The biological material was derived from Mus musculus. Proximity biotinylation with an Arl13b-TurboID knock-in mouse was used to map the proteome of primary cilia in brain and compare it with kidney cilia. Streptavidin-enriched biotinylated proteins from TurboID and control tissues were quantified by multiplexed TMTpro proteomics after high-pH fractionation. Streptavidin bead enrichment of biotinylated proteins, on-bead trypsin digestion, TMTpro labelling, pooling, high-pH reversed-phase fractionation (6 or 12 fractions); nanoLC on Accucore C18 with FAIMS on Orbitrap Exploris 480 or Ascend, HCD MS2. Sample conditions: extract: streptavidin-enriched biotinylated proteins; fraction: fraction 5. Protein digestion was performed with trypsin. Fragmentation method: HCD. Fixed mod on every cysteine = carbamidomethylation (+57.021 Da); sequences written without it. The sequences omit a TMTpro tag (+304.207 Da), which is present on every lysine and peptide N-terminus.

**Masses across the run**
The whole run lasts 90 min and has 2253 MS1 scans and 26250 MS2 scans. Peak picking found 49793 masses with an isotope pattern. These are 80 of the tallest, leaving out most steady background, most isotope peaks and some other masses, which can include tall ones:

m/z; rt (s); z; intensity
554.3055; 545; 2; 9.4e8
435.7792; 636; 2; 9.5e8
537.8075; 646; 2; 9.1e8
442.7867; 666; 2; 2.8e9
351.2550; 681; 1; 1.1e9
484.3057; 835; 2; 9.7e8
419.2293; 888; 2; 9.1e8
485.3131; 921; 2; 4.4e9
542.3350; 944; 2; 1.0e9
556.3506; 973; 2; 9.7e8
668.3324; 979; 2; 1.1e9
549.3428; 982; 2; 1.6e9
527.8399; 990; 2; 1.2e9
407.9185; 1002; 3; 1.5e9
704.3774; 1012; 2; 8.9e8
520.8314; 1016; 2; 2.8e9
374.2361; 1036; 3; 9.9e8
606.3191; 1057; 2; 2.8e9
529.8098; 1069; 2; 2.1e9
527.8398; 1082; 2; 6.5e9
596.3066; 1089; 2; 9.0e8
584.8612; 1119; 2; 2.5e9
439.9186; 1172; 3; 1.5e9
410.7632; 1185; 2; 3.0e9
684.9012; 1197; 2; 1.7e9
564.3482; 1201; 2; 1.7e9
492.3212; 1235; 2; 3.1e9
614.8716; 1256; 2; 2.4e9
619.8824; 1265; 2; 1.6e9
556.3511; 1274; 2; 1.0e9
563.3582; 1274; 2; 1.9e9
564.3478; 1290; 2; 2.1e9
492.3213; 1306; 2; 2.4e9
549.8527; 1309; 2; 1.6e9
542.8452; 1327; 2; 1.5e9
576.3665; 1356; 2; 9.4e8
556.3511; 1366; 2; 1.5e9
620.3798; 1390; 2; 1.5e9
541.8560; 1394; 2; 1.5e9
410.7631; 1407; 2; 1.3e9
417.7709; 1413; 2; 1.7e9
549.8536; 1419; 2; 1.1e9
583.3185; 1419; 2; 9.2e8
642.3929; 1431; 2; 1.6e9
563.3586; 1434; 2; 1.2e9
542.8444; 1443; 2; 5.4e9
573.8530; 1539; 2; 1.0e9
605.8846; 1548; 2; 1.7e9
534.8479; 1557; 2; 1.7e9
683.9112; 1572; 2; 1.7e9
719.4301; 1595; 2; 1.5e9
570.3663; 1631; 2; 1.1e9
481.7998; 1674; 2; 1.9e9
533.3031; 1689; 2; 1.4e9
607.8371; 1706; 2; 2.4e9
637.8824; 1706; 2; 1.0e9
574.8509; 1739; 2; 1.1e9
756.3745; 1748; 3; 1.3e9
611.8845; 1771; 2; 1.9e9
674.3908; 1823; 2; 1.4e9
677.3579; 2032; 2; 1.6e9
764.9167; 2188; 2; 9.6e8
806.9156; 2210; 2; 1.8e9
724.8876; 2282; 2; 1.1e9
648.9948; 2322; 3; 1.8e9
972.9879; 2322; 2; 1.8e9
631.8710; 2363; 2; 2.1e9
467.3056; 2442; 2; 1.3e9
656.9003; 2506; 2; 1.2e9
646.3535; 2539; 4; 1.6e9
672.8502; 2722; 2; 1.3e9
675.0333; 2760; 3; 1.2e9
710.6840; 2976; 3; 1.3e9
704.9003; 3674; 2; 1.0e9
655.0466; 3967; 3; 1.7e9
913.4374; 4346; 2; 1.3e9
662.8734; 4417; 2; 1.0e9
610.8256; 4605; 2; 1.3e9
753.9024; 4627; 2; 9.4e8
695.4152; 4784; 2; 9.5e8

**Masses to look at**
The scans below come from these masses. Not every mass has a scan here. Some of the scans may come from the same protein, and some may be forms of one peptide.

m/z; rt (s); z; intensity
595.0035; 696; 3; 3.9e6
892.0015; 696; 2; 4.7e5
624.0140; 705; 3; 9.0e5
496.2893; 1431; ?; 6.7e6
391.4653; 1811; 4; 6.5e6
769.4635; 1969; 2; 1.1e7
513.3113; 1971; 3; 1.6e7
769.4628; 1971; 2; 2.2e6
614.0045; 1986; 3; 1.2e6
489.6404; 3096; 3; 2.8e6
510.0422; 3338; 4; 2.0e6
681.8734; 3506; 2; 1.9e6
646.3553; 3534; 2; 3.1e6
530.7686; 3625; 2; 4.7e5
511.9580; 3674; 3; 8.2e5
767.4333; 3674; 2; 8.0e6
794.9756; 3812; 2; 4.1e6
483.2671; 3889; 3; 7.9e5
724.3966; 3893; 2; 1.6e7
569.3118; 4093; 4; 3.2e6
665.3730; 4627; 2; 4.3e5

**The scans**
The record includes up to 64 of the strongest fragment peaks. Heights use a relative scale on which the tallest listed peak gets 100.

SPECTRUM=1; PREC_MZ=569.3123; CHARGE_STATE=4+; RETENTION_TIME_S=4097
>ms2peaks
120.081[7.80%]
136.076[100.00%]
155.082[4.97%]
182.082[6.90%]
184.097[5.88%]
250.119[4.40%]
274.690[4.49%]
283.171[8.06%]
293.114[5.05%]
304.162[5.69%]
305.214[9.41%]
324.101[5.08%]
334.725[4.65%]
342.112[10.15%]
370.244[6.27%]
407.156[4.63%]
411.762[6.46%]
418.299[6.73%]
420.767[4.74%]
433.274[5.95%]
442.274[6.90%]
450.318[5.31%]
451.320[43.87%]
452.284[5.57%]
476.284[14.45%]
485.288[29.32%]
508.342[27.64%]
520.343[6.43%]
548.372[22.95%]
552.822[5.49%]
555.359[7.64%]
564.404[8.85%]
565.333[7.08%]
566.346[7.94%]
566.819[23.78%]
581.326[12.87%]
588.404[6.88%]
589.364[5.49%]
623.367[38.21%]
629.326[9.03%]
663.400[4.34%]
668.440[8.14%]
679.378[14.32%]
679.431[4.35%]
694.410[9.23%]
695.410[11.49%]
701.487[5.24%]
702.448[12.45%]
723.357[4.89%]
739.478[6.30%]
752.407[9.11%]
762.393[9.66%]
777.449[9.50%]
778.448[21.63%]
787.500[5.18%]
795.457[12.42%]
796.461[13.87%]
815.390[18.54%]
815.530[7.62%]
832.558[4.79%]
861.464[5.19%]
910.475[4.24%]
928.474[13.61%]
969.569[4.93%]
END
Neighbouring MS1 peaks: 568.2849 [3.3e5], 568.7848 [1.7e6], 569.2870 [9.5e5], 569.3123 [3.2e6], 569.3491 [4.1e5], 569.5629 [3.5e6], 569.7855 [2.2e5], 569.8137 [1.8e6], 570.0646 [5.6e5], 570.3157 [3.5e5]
Peptide: HIIATEYLNYEDGK 99%
Ions assigned: 136.08 is imm Y | 293.11 is int(EY) | 305.21 is whole tag | 334.73 is b3++ | 370.24 is b4++ | 407.16 is int(NYE) | 411.76 is b5-H2O++ | 420.77 is b5++ | 442.27 is b1 | 451.32 is y1 | 476.28 is b6-H2O++ | 485.29 is b6++ | 508.34 is y2 | 555.36 is b2 | 566.82 is b7++ | 623.37 is y3 | 668.44 is b3 | 739.48 is b4 | 752.41 is y4 | 969.57 is b6

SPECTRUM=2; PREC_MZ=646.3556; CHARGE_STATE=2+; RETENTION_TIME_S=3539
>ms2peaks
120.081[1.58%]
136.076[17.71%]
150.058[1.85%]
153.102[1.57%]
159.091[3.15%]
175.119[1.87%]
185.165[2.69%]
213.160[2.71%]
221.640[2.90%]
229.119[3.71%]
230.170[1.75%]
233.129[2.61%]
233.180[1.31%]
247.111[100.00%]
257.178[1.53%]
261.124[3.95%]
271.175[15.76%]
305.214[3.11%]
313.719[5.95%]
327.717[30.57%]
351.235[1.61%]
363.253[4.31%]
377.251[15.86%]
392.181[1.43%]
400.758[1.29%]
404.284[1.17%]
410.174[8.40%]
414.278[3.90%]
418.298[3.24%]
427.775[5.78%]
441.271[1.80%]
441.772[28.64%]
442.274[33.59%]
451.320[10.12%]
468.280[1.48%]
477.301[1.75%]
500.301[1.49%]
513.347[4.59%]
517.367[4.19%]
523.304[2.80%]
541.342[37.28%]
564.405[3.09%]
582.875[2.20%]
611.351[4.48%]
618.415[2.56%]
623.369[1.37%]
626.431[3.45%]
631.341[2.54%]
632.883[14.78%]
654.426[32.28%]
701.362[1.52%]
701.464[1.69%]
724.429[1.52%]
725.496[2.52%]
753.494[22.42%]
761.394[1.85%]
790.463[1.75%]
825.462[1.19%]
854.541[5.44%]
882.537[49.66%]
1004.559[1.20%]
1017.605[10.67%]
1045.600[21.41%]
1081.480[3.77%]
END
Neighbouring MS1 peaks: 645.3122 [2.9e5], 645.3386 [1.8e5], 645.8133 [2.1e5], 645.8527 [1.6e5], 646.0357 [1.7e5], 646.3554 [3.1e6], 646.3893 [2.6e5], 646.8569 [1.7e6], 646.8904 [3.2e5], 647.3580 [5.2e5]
Peptide: HVLVEYPM 99%
Ions assigned: 136.08 is imm Y | 150.06 is y1 | 185.17 is int(VL-CO) | 213.16 is int(VL) | 229.12 is int(VE) | 233.13 is int(YP-CO) | 247.11 is y2 | 261.12 is int(YP) | 305.21 is whole tag | 377.25 is b4++ | 392.18 is int(VEY) | 410.17 is y3 | 414.28 is a1 | 441.27 is int(VLVE) | 441.77 is b5++ | 442.27 is b1 | 513.35 is a2 | 523.30 is b6++ | 541.34 is b2 | 626.43 is a3 | 654.43 is b3 | 725.50 is a4 | 753.49 is b4 | 854.54 is a5 | 882.54 is b5 | 1017.61 is a6 | 1045.60 is b6

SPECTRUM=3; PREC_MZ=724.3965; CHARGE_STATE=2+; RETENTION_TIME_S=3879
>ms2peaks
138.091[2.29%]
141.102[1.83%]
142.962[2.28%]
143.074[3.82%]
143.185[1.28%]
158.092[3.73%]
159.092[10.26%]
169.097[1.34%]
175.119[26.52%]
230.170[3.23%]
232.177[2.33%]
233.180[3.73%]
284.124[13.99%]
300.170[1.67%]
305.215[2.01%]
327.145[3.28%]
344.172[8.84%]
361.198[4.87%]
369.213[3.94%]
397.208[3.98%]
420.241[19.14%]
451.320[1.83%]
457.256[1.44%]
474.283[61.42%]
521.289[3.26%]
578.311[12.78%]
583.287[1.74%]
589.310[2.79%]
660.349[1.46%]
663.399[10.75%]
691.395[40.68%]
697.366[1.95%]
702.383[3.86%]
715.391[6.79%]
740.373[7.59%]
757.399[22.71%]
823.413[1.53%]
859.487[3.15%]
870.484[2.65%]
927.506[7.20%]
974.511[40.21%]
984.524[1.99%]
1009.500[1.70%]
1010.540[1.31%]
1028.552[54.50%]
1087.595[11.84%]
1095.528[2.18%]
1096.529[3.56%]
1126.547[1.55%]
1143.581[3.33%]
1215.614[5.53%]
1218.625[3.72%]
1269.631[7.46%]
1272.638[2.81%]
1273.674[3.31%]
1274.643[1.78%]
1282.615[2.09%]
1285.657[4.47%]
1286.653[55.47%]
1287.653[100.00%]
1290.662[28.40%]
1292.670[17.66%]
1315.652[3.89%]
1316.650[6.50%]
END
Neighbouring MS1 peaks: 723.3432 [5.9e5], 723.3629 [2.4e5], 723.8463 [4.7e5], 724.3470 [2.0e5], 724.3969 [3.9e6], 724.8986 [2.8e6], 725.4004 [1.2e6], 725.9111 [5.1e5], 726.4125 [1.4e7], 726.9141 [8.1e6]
Peptide: DTGIPADIWR 99%
Ions assigned: 141.10 is int(PA-CO) | 158.09 is y1-NH3 | 159.09 is imm W | 169.10 is int(PA) | 175.12 is y1 | 284.12 is int(PAD) | 300.17 is int(IW) | 305.22 is whole tag | 344.17 is y2-NH3 | 361.20 is y2 | 369.21 is int(TGIP) | 397.21 is int(IPAD) | 420.24 is b1 | 457.26 is y3-NH3 | 474.28 is y3 | 521.29 is b2 | 578.31 is b3 | 583.29 is int(PADIW) | 589.31 is y4 | 660.35 is y5 | 663.40 is a4 | 691.40 is b4 | 715.39 is p-H2O++ | 740.37 is y6-NH3 | 757.40 is y6 | 859.49 is b6 | 870.48 is y7 | 927.51 is y8 | 974.51 is b7 | 1010.54 is y9-H2O | 1028.55 is y9 | 1087.60 is b8 | 1273.67 is b9

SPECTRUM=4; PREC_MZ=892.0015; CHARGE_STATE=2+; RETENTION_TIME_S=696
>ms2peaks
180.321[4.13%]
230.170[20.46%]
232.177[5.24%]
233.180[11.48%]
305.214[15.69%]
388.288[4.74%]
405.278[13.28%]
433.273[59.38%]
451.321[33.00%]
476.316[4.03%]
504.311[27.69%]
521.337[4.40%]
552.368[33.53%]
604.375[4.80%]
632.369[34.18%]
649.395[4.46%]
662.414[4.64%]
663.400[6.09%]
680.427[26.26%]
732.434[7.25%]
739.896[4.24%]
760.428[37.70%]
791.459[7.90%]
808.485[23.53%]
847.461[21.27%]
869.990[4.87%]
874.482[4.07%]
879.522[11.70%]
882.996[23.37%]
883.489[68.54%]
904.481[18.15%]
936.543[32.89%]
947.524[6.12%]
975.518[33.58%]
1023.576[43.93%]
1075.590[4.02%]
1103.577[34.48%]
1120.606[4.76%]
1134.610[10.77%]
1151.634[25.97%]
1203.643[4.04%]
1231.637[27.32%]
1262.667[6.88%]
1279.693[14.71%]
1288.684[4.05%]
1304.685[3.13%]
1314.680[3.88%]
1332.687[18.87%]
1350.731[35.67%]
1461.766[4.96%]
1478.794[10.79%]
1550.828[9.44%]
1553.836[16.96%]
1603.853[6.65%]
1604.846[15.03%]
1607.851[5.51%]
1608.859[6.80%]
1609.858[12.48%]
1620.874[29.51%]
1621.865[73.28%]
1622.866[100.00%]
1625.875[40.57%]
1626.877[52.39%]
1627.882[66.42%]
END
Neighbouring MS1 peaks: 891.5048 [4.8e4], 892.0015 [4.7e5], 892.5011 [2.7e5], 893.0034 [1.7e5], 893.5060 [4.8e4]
Peptide: QAQQSGAQQTK 99%
Ions assigned: 305.21 is whole tag | 405.28 is a1 | 433.27 is b1 | 451.32 is y1 | 476.32 is a2 | 504.31 is b2 | 552.37 is y2 | 604.38 is a3 | 632.37 is b3 | 662.41 is y3-H2O | 663.40 is y3-NH3 | 680.43 is y3 | 732.43 is a4 | 760.43 is b4 | 791.46 is y4-NH3 | 808.49 is y4 | 847.46 is b5 | 879.52 is y5 | 883.00 is p-H2O++ | 883.49 is p-NH3++ | 904.48 is b6 | 936.54 is y6 | 947.52 is a7 | 975.52 is b7 | 1023.58 is y7 | 1075.59 is a8 | 1103.58 is b8 | 1134.61 is y8-NH3 | 1151.63 is y8 | 1203.64 is a9 | 1231.64 is b9 | 1262.67 is y9-NH3 | 1279.69 is y9 | 1304.69 is a10 | 1314.68 is b10-H2O | 1332.69 is b10 | 1350.73 is y10

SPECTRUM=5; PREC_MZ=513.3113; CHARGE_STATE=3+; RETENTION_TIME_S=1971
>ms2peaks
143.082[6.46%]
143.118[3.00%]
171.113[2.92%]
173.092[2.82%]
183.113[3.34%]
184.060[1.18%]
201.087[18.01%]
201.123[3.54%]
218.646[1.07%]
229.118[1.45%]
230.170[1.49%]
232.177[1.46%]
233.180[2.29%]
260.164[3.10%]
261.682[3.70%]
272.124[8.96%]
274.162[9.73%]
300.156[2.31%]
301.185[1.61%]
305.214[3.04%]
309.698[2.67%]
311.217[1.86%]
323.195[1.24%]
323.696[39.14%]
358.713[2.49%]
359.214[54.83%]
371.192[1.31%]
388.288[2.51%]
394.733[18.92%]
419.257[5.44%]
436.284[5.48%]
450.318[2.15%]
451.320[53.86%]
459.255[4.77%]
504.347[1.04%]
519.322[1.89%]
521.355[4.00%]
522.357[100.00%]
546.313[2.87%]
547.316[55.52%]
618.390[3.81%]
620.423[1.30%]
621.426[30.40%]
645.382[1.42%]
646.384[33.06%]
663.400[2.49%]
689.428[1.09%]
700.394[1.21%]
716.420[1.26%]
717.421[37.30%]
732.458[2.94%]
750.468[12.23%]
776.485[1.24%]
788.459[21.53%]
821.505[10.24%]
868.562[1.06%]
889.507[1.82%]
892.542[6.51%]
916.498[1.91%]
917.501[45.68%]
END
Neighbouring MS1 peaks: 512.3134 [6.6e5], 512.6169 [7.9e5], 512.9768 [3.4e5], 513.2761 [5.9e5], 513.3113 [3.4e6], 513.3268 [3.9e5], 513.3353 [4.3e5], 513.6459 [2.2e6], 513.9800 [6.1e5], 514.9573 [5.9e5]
Peptide: NQVAAEVAK 99%
Ions assigned: 143.08 is int(AA) | 143.12 is int(VA-CO) | 171.11 is int(VA) | 173.09 is int(AE-CO) | 201.09 is int(AE) | 201.12 is int(EV-CO) | 229.12 is int(EV) | 261.68 is y2++ | 272.12 is int(AAE) | 300.16 is int(AEV) | 305.21 is whole tag | 311.22 is y3++ | 371.19 is int(VAAE) | 419.26 is b1 | 451.32 is y1 | 504.35 is y2-H2O | 519.32 is a2 | 522.36 is y2 | 547.32 is b2 | 618.39 is a3 | 621.43 is y3 | 646.38 is b3 | 689.43 is a4 | 700.39 is b4-NH3 | 717.42 is b4 | 732.46 is y4-H2O | 750.47 is y4 | 788.46 is b5 | 821.51 is y5 | 889.51 is a6 | 892.54 is y6 | 917.50 is b6

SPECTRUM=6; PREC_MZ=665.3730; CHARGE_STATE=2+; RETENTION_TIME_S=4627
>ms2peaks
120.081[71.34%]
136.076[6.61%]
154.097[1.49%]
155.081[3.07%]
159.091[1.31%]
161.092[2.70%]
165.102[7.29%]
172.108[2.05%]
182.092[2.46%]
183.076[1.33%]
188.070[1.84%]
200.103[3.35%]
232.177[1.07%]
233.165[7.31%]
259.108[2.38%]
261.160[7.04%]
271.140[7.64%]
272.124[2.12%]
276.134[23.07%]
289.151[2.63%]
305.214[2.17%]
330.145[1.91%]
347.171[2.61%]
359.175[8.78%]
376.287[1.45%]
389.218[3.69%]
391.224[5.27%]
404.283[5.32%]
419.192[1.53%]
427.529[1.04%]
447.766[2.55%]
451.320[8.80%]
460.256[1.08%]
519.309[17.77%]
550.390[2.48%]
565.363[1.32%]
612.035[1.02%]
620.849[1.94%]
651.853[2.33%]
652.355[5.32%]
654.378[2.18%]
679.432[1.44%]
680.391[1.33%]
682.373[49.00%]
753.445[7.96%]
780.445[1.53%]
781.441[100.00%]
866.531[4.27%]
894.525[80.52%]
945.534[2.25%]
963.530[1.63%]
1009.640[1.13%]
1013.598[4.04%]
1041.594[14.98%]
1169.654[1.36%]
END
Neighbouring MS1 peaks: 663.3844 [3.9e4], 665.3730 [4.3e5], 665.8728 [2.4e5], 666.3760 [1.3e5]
Peptide: VDYVLFQAA 99%
Ions assigned: 120.08 is imm F | 136.08 is imm Y | 161.09 is y2 | 172.11 is int(QA-CO) | 200.10 is int(QA) | 233.17 is int(LF-CO) | 261.16 is int(LF) | 271.14 is y3-H2O | 272.12 is y3-NH3 | 276.13 is int(FQ) | 289.15 is y3 | 305.21 is whole tag | 347.17 is int(FQA) | 376.29 is a1 | 389.22 is int(LFQ) | 404.28 is b1 | 419.19 is y4-NH3 | 460.26 is int(LFQA) | 519.31 is b2 | 654.38 is a3 | 682.37 is b3 | 753.45 is a4 | 781.44 is b4 | 866.53 is a5 | 894.53 is b5 | 1013.60 is a6 | 1041.59 is b6 | 1169.65 is b7

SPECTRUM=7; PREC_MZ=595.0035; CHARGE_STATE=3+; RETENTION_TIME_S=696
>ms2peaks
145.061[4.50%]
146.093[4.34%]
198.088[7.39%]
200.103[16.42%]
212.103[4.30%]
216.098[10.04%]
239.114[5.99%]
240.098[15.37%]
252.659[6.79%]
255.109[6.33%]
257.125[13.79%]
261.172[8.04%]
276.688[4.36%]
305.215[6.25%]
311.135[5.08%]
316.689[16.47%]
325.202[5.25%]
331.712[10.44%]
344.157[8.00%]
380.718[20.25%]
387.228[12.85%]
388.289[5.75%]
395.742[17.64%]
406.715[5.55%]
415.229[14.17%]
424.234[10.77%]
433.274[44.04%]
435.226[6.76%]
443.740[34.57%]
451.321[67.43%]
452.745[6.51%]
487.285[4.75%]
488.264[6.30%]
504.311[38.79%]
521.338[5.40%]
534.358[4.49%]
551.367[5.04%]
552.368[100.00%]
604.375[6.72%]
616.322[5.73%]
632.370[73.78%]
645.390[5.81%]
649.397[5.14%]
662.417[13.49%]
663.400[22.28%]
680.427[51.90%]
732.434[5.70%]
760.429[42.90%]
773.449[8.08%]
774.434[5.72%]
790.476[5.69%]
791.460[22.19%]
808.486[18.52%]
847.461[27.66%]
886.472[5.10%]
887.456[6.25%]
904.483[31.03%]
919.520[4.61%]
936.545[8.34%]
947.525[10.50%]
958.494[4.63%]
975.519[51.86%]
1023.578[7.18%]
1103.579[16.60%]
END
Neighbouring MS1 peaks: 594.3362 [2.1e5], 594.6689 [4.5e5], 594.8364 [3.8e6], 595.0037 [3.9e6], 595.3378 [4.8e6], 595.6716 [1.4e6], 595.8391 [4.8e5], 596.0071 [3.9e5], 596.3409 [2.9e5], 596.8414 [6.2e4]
The same neutral mass as scan 4, at another charge and at about the same time. Recurring here: that scan's b7, b8, y1, y2, y3, y4, y6 and y7.
Peptide: QAQQSGAQQTK 99%
Ions assigned: 145.06 is int(SG) | 198.09 is int(QS-H2O) | 200.10 is int(AQ) | 216.10 is int(QS) | 257.13 is int(QQ) | 276.69 is y2++ | 305.22 is whole tag | 331.71 is y3-H2O++ | 344.16 is int(QQS) | 395.74 is y4-H2O++ | 433.27 is b1 | 451.32 is y1 | 487.29 is b2-NH3 | 504.31 is b2 | 534.36 is y2-H2O | 552.37 is y2 | 604.38 is a3 | 632.37 is b3 | 662.42 is y3-H2O | 663.40 is y3-NH3 | 680.43 is y3 | 732.43 is a4 | 760.43 is b4 | 790.48 is y4-H2O | 791.46 is y4-NH3 | 808.49 is y4 | 847.46 is b5 | 886.47 is b6-H2O | 887.46 is b6-NH3 | 904.48 is b6 | 919.52 is y6-NH3 | 936.55 is y6 | 947.53 is a7 | 958.49 is b7-NH3 | 975.52 is b7 | 1023.58 is y7 | 1103.58 is b8

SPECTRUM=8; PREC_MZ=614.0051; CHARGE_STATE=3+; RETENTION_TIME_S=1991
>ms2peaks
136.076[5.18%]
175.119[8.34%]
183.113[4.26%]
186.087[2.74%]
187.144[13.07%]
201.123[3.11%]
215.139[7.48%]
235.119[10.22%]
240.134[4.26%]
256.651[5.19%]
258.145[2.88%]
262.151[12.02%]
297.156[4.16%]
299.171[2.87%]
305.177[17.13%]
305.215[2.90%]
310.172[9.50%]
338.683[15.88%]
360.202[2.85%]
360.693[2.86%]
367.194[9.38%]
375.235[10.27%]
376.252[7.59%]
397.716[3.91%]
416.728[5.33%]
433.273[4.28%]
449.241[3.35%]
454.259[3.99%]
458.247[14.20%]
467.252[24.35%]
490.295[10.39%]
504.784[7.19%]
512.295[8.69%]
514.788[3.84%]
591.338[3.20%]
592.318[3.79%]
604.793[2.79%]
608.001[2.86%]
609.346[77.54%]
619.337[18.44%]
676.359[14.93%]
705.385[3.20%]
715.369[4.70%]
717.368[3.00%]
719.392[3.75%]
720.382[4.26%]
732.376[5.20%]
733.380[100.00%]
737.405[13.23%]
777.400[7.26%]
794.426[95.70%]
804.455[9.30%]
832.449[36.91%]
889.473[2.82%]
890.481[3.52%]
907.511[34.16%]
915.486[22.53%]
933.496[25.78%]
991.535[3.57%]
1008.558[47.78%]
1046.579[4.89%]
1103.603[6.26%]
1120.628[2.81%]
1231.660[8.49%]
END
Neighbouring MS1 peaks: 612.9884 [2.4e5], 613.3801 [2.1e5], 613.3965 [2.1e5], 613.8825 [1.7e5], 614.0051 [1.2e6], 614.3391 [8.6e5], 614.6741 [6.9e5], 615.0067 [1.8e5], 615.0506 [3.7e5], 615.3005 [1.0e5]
Peptide: AGGEGGVTLGQPHLSR 99%
Ions assigned: 175.12 is y1 | 183.11 is int(VT-H2O) | 186.09 is int(GQ) | 187.14 is int(TL-CO) | 201.12 is int(VT) | 215.14 is int(TL) | 235.12 is int(PH) | 240.13 is int(GVT-H2O) | 256.65 is y4++ | 258.15 is int(GVT) | 262.15 is y2 | 299.17 is int(LGQ) | 305.18 is y5++ | 305.22 is whole tag | 360.20 is y6-H2O++ | 360.69 is y6-NH3++ | 375.24 is y3 | 376.25 is b1 | 397.72 is y7++ | 433.27 is b2 | 454.26 is y8++ | 490.30 is b3 | 504.78 is y9++ | 512.30 is y4 | 591.34 is y5-H2O | 592.32 is y5-NH3 | 608.00 is p-H2O+++ | 609.35 is y5 | 619.34 is b4 | 676.36 is b5 | 705.39 is a6 | 715.37 is b6-H2O | 719.39 is y6-H2O | 720.38 is y6-NH3 | 733.38 is b6 | 737.41 is y6 | 777.40 is y7-NH3 | 794.43 is y7 | 804.46 is a7 | 832.45 is b7 | 890.48 is y8-NH3 | 907.51 is y8 | 915.49 is b8-H2O | 933.50 is b8 | 991.54 is y9-NH3 | 1008.56 is y9 | 1046.58 is b9 | 1103.60 is b10 | 1231.66 is b11

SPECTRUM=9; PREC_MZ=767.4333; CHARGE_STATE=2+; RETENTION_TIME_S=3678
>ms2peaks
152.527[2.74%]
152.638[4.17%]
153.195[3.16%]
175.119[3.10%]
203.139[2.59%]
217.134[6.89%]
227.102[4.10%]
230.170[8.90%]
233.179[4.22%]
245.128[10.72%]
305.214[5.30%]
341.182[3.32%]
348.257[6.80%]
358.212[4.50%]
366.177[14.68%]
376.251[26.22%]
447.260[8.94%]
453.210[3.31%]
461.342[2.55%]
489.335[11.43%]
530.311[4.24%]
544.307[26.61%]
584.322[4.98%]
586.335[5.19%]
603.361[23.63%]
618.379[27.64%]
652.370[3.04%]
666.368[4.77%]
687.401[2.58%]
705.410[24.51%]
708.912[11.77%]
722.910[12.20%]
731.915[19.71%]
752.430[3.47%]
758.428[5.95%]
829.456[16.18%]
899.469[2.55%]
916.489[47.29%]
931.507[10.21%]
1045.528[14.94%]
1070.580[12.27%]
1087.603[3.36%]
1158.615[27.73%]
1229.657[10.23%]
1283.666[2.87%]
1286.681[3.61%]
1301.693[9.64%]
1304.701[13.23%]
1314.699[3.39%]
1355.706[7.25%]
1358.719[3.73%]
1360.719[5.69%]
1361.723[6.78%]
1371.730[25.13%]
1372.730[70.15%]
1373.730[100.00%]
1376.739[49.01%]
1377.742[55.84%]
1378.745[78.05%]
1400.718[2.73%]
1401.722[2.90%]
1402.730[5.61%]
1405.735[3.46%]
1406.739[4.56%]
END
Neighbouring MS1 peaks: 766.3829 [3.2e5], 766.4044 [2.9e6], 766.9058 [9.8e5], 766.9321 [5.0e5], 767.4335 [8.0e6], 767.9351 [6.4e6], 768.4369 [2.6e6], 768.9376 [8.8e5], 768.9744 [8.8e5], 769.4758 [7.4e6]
Peptide: ALESPERPFLA 99%
Ions assigned: 203.14 is y2 | 305.21 is whole tag | 348.26 is a1 | 358.21 is int(PFL) | 376.25 is b1 | 447.26 is y4 | 461.34 is a2 | 489.34 is b2 | 544.31 is b7++ | 584.32 is b8-NH3++ | 586.34 is y5-NH3 | 603.36 is y5 | 618.38 is b3 | 666.37 is b9++ | 687.40 is b4-H2O | 705.41 is b4 | 722.91 is b10++ | 758.43 is p-H2O++ | 829.46 is y7 | 899.47 is y8-NH3 | 916.49 is y8 | 931.51 is b6 | 1045.53 is y9 | 1070.58 is b7-NH3 | 1087.60 is b7 | 1158.62 is y10 | 1314.70 is b9-NH3

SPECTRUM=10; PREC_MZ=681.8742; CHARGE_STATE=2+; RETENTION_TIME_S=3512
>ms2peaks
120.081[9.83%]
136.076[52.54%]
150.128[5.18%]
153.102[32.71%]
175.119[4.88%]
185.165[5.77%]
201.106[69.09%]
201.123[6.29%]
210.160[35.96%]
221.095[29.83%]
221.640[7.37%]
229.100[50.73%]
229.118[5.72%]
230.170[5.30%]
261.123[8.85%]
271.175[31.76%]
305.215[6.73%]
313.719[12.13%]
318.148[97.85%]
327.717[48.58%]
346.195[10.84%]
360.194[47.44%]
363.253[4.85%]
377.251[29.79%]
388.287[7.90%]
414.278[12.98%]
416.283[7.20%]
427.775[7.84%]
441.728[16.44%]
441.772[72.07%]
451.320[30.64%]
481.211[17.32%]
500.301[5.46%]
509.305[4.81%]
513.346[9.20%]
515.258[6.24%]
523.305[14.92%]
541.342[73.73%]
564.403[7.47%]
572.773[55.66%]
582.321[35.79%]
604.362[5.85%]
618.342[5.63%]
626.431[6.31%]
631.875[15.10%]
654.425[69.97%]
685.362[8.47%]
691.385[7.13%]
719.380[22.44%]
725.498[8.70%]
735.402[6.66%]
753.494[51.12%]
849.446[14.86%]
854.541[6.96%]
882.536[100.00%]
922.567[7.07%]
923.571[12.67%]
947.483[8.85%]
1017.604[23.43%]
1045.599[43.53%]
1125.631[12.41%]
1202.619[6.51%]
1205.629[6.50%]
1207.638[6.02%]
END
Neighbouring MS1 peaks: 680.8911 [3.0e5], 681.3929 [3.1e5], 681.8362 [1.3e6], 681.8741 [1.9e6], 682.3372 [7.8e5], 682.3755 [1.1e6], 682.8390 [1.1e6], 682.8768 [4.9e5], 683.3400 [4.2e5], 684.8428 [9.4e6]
Against scan 2, this peptide measures about 71.04 Da heavier. Recurring here: that scan's b2, b3, b4, b4++, b5, b5++, b6 and b6++. Shifted by that mass: scan 2's y1 to 221.10 (y2 here), y2 to 318.15 (y3 here), y3 to 481.21 (y4 here).
Peptide: HVLVEYPMA 99%
Ions assigned: 136.08 is imm Y | 201.11 is int(PM-CO) | 201.12 is int(VE-CO) | 221.10 is y2 | 229.10 is int(PM) | 229.12 is int(VE) | 261.12 is int(YP) | 305.22 is whole tag | 318.15 is y3 | 377.25 is b4++ | 414.28 is a1 | 441.77 is b5++ | 481.21 is y4 | 513.35 is a2 | 523.31 is b6++ | 541.34 is b2 | 626.43 is a3 | 654.43 is b3 | 725.50 is a4 | 753.49 is b4 | 854.54 is a5 | 882.54 is b5 | 1017.60 is a6 | 1045.60 is b6

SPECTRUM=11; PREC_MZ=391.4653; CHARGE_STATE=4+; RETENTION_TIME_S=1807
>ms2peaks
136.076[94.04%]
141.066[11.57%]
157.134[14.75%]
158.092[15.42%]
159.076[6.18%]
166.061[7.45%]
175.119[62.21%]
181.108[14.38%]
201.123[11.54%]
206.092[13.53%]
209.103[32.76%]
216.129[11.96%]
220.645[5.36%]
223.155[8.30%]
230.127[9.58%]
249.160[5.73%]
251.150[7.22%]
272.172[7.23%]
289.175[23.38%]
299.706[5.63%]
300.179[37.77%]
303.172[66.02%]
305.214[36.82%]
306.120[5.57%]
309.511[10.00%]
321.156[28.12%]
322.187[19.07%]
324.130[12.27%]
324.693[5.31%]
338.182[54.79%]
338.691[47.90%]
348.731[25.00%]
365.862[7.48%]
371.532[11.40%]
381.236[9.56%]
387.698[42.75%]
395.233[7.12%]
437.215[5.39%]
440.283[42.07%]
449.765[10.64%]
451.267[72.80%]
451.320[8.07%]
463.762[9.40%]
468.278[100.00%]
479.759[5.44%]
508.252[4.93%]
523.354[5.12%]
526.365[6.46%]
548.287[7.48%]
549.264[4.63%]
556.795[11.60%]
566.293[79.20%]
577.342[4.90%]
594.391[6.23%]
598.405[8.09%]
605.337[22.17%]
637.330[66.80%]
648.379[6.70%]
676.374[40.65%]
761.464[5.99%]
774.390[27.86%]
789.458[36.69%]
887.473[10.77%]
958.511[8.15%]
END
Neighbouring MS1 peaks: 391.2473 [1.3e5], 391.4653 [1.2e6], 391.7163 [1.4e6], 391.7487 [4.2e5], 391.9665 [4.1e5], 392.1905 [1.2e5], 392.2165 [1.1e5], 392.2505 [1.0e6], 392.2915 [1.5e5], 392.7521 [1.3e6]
Peptide: YHAIHADIYR 99%
Ions assigned: 136.08 is imm Y | 158.09 is y1-NH3 | 175.12 is y1 | 181.11 is int(HA-CO) | 209.10 is int(HA) | 223.16 is int(IH-CO) | 251.15 is int(IH) | 303.17 is b2++ | 305.21 is whole tag | 309.51 is b5+++ | 321.16 is y2-NH3 | 322.19 is int(HAI) | 324.13 is int(HAD) | 338.18 is y2 | 338.69 is b3++ | 365.86 is y9+++ | 371.53 is b7+++ | 387.70 is y6++ | 395.23 is b4++ | 437.22 is int(IHAD) | 440.28 is a1 | 451.27 is y3 | 463.76 is b5++ | 468.28 is b1 | 479.76 is y8++ | 548.29 is y9++ | 549.26 is y4-NH3 | 556.80 is b7++ | 566.29 is y4 | 577.34 is a2 | 605.34 is b2 | 637.33 is y5 | 648.38 is a3 | 676.37 is b3 | 761.46 is a4 | 774.39 is y6 | 789.46 is b4 | 887.47 is y7 | 958.51 is y8

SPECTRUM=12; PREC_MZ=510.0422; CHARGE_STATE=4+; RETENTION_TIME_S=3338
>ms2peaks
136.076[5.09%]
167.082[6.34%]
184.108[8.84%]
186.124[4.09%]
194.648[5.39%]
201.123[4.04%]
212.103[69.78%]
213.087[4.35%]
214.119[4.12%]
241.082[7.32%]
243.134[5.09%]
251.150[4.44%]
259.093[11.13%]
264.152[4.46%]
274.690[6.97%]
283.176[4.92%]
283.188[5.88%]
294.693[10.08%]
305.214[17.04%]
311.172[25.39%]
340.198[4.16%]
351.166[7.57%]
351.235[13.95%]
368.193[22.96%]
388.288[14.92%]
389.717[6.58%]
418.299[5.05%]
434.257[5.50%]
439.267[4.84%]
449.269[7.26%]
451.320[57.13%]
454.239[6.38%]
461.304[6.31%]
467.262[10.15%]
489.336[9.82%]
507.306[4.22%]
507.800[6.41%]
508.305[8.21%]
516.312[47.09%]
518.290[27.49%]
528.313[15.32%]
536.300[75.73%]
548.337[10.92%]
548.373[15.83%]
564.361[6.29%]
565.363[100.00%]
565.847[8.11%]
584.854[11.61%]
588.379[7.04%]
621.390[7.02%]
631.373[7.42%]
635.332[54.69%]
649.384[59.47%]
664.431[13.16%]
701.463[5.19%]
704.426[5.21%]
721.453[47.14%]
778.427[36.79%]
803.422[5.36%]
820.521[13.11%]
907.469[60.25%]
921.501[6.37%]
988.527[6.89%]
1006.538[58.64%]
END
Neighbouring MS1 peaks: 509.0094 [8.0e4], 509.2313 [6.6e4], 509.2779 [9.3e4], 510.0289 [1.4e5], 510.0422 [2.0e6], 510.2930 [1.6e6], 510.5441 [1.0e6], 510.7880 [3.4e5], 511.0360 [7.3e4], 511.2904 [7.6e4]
Peptide: SGSLEEVPNVGVNK 99%
Ions assigned: 184.11 is int(PN-CO) | 186.12 is int(NV-CO) | 201.12 is int(SL) | 212.10 is int(PN) | 214.12 is int(NV) | 241.08 is int(EE-H2O) | 243.13 is int(LE) | 259.09 is int(EE) | 283.19 is y2++ | 305.21 is whole tag | 311.17 is int(VPN) | 368.19 is int(PNVG) | 449.27 is b2 | 451.32 is y1 | 467.26 is int(PNVGV) | 507.80 is y7-NH3++ | 508.31 is a3 | 516.31 is y7++ | 518.29 is b3-H2O | 536.30 is b3 | 548.34 is y2-NH3 | 565.36 is y2 | 565.85 is y8++ | 621.39 is a4 | 631.37 is b4-H2O | 649.38 is b4 | 664.43 is y3 | 704.43 is y4-NH3 | 721.45 is y4 | 778.43 is b5 | 820.52 is y5 | 907.47 is b6 | 988.53 is b7-H2O | 1006.54 is b7

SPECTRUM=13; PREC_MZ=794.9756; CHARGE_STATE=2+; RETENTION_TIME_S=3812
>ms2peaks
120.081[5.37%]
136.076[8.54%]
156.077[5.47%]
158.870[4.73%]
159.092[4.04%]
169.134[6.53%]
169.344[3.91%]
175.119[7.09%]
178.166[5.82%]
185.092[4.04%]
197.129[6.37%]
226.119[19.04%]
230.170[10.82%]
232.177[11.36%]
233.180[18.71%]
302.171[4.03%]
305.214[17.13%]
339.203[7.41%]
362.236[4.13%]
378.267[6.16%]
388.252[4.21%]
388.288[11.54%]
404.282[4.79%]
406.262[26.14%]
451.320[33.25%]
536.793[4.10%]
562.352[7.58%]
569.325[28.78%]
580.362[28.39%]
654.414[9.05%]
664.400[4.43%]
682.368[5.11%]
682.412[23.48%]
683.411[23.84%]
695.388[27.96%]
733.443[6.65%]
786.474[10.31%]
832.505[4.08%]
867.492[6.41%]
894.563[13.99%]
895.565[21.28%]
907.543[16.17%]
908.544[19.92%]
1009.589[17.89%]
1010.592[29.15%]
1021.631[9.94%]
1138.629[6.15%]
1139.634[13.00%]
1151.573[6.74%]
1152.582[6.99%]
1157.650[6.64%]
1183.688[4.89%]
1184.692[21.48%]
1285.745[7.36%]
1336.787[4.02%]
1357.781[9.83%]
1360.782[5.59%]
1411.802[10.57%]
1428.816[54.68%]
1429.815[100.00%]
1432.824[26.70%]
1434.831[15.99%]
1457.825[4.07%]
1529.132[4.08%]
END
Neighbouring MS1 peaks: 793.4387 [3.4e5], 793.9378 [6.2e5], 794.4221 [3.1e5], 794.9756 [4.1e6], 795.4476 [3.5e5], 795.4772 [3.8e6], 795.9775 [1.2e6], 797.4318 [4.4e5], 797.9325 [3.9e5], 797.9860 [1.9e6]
Peptide: TYLLVDEK 99%
Ions assigned: 136.08 is imm Y | 305.21 is whole tag | 378.27 is a1 | 406.26 is b1 | 451.32 is y1 | 562.35 is y2-H2O | 569.33 is b2 | 580.36 is y2 | 654.41 is a3 | 664.40 is b3-H2O | 682.41 is b3 | 695.39 is y3 | 894.56 is b5 | 907.54 is y5 | 1009.59 is b6 | 1138.63 is b7 | 1183.69 is y7

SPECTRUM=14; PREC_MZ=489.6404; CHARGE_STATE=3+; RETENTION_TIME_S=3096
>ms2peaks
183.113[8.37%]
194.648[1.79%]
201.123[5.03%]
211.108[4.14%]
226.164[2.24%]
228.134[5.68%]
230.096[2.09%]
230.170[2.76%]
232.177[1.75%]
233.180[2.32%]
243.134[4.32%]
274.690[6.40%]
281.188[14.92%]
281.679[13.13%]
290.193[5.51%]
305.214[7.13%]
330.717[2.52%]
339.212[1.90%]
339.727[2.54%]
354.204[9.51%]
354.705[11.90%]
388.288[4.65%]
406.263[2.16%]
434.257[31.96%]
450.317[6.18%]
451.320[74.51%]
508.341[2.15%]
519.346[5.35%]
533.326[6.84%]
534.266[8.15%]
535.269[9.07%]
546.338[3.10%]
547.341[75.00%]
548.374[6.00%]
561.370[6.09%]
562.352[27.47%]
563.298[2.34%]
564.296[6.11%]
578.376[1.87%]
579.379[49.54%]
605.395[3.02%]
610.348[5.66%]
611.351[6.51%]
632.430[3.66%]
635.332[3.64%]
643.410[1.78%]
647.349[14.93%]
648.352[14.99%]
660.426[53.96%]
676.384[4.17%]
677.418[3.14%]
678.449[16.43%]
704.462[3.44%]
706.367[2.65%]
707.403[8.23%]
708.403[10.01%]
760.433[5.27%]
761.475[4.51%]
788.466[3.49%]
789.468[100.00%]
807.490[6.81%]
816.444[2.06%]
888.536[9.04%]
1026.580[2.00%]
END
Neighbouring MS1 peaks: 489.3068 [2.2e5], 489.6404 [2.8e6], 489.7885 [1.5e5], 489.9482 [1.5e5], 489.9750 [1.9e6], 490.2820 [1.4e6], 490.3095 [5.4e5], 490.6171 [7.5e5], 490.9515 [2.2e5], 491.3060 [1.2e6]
Peptide: EIIEVQK 98%
Ions assigned: 226.16 is y1++ | 228.13 is int(VQ) | 243.13 is int(IE) | 281.68 is y2-NH3++ | 290.19 is y2++ | 305.21 is whole tag | 339.73 is y3++ | 406.26 is a1 | 434.26 is b1 | 451.32 is y1 | 519.35 is a2 | 547.34 is b2 | 561.37 is y2-H2O | 562.35 is y2-NH3 | 579.38 is y2 | 632.43 is a3 | 660.43 is b3 | 678.45 is y3 | 761.48 is a4 | 789.47 is b4 | 807.49 is y4 | 888.54 is b5

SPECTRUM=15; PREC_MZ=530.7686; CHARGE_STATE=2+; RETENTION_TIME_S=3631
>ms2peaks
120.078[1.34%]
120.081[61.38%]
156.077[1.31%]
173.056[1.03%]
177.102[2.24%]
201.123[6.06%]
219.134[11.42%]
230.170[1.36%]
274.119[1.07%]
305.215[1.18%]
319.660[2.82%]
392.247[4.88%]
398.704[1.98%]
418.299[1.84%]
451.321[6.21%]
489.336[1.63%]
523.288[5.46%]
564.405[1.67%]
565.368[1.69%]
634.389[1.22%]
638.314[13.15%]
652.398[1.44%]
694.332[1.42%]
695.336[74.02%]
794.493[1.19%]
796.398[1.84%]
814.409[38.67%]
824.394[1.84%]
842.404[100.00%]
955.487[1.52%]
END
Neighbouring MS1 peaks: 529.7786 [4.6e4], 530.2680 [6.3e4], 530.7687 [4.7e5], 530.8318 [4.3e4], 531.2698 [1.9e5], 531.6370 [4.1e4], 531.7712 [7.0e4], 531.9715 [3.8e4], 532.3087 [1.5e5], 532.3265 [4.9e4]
Peptide: SMDGFLS 99%
Ions assigned: 120.08 is imm F | 173.06 is int(DG) | 201.12 is y2-H2O | 219.13 is y2 | 305.22 is whole tag | 392.25 is b1 | 523.29 is b2 | 638.31 is b3 | 695.34 is b4 | 814.41 is a5 | 824.39 is b5-H2O | 842.40 is b5 | 955.49 is b6

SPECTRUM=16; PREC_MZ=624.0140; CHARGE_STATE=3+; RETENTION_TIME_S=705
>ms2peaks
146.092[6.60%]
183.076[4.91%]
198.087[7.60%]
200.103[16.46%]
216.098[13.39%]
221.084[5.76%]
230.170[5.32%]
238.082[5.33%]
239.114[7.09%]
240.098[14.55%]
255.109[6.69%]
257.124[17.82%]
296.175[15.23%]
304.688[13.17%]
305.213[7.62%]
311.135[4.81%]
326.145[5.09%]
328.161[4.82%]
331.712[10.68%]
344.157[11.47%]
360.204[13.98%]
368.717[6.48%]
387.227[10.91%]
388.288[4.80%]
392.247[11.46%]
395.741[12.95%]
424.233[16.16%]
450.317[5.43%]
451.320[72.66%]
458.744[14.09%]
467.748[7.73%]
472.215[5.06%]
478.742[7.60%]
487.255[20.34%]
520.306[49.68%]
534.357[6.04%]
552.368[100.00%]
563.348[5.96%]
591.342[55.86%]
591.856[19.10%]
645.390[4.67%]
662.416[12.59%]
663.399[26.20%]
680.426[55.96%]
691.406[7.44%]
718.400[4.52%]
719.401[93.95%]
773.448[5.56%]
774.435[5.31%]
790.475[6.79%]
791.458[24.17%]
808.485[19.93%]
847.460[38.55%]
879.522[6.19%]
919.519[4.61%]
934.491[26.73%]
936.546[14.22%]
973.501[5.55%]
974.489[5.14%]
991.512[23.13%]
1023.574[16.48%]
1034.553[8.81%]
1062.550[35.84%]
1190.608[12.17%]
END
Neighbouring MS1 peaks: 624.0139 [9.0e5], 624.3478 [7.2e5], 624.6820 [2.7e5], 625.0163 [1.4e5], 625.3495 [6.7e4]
Relative to scan 7, the neutral mass is about 87.03 Da heavier. Recurring here: that scan's y1, y2, y3, y4, y6 and y7. Shifted by that mass: scan 7's b1 to 520.31 (b2 here), b2 to 591.34 (b3 here), b3 to 719.40 (b4 here), b4 to 847.46 (b5 here), b5 to 934.49 (b6 here).
Peptide: SQAQQSGAQQTK 99%
Ions assigned: 198.09 is int(QS-H2O) | 200.10 is int(QA) | 216.10 is int(QS) | 257.12 is int(QQ) | 305.21 is whole tag | 326.15 is int(QQS-H2O) | 328.16 is int(QAQ) | 331.71 is y3-H2O++ | 344.16 is int(QQS) | 392.25 is b1 | 395.74 is y4-H2O++ | 451.32 is y1 | 520.31 is b2 | 534.36 is y2-H2O | 552.37 is y2 | 563.35 is a3 | 591.34 is b3 | 662.42 is y3-H2O | 663.40 is y3-NH3 | 680.43 is y3 | 691.41 is a4 | 719.40 is b4 | 790.48 is y4-H2O | 791.46 is y4-NH3 | 808.49 is y4 | 847.46 is b5 | 879.52 is y5 | 919.52 is y6-NH3 | 934.49 is b6 | 936.55 is y6 | 973.50 is b7-H2O | 974.49 is b7-NH3 | 991.51 is b7 | 1023.57 is y7 | 1034.55 is a8 | 1062.55 is b8 | 1190.61 is b9

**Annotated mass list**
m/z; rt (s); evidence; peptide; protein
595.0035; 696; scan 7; QAQQSGAQQTK; Septin11
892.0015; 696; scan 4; QAQQSGAQQTK; Septin11
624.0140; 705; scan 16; SQAQQSGAQQTK; Septin11
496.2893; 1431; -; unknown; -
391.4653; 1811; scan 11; YHAIHADIYR; Mars1
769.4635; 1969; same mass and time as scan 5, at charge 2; NQVAAEVAK; Mars1
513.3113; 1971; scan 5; NQVAAEVAK; Mars1
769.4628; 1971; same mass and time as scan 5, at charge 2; NQVAAEVAK; Mars1
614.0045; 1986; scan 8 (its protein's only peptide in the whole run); AGGEGGVTLGQPHLSR; Eif2s3x (rests on one peptide)
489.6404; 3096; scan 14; EIIEVQK; Appl2
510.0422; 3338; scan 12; SGSLEEVPNVGVNK; Blvra
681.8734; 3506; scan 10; HVLVEYPMA; Blvra
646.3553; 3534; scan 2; HVLVEYPM; Blvra
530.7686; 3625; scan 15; SMDGFLS; Appl2
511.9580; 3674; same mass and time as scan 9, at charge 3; ALESPERPFLA; Pgk1
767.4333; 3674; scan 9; ALESPERPFLA; Pgk1
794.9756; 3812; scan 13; TYLLVDEK; Xpo4
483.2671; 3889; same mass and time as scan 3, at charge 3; DTGIPADIWR; Mars1
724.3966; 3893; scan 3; DTGIPADIWR; Mars1
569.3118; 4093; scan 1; HIIATEYLNYEDGK; Mars1
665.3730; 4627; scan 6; VDYVLFQAA; Xpo4

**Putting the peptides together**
- Scans 1, 3, 5 and 11: 4 peptides of Methionine--tRNA ligase, cytoplasmic (Mars1, Q68FL6). These scans cover residues 338-347, 582-595, 611-620 and 869-877 of its 902 residues.
- Scans 2, 10 and 12: 3 peptides of Biliverdin reductase A (Blvra, Q9CY64). These scans cover residues 92-100 and 234-247 of its 295 residues.
- Scans 4, 7 and 16: 2 peptides of Septin-11 (Septin11, Q8C1B7). These scans cover residues 407-418 of its 431 residues.
- Scans 6 and 13: 2 peptides of Exportin-4 (Xpo4, Q9ESJ0). These scans cover residues 63-71 and 648-655 of its 1151 residues.
- Scans 14 and 15: 2 peptides of DCC-interacting protein 13-beta (Appl2, Q8K3G9). These scans cover residues 221-227 and 612-618 of its 662 residues.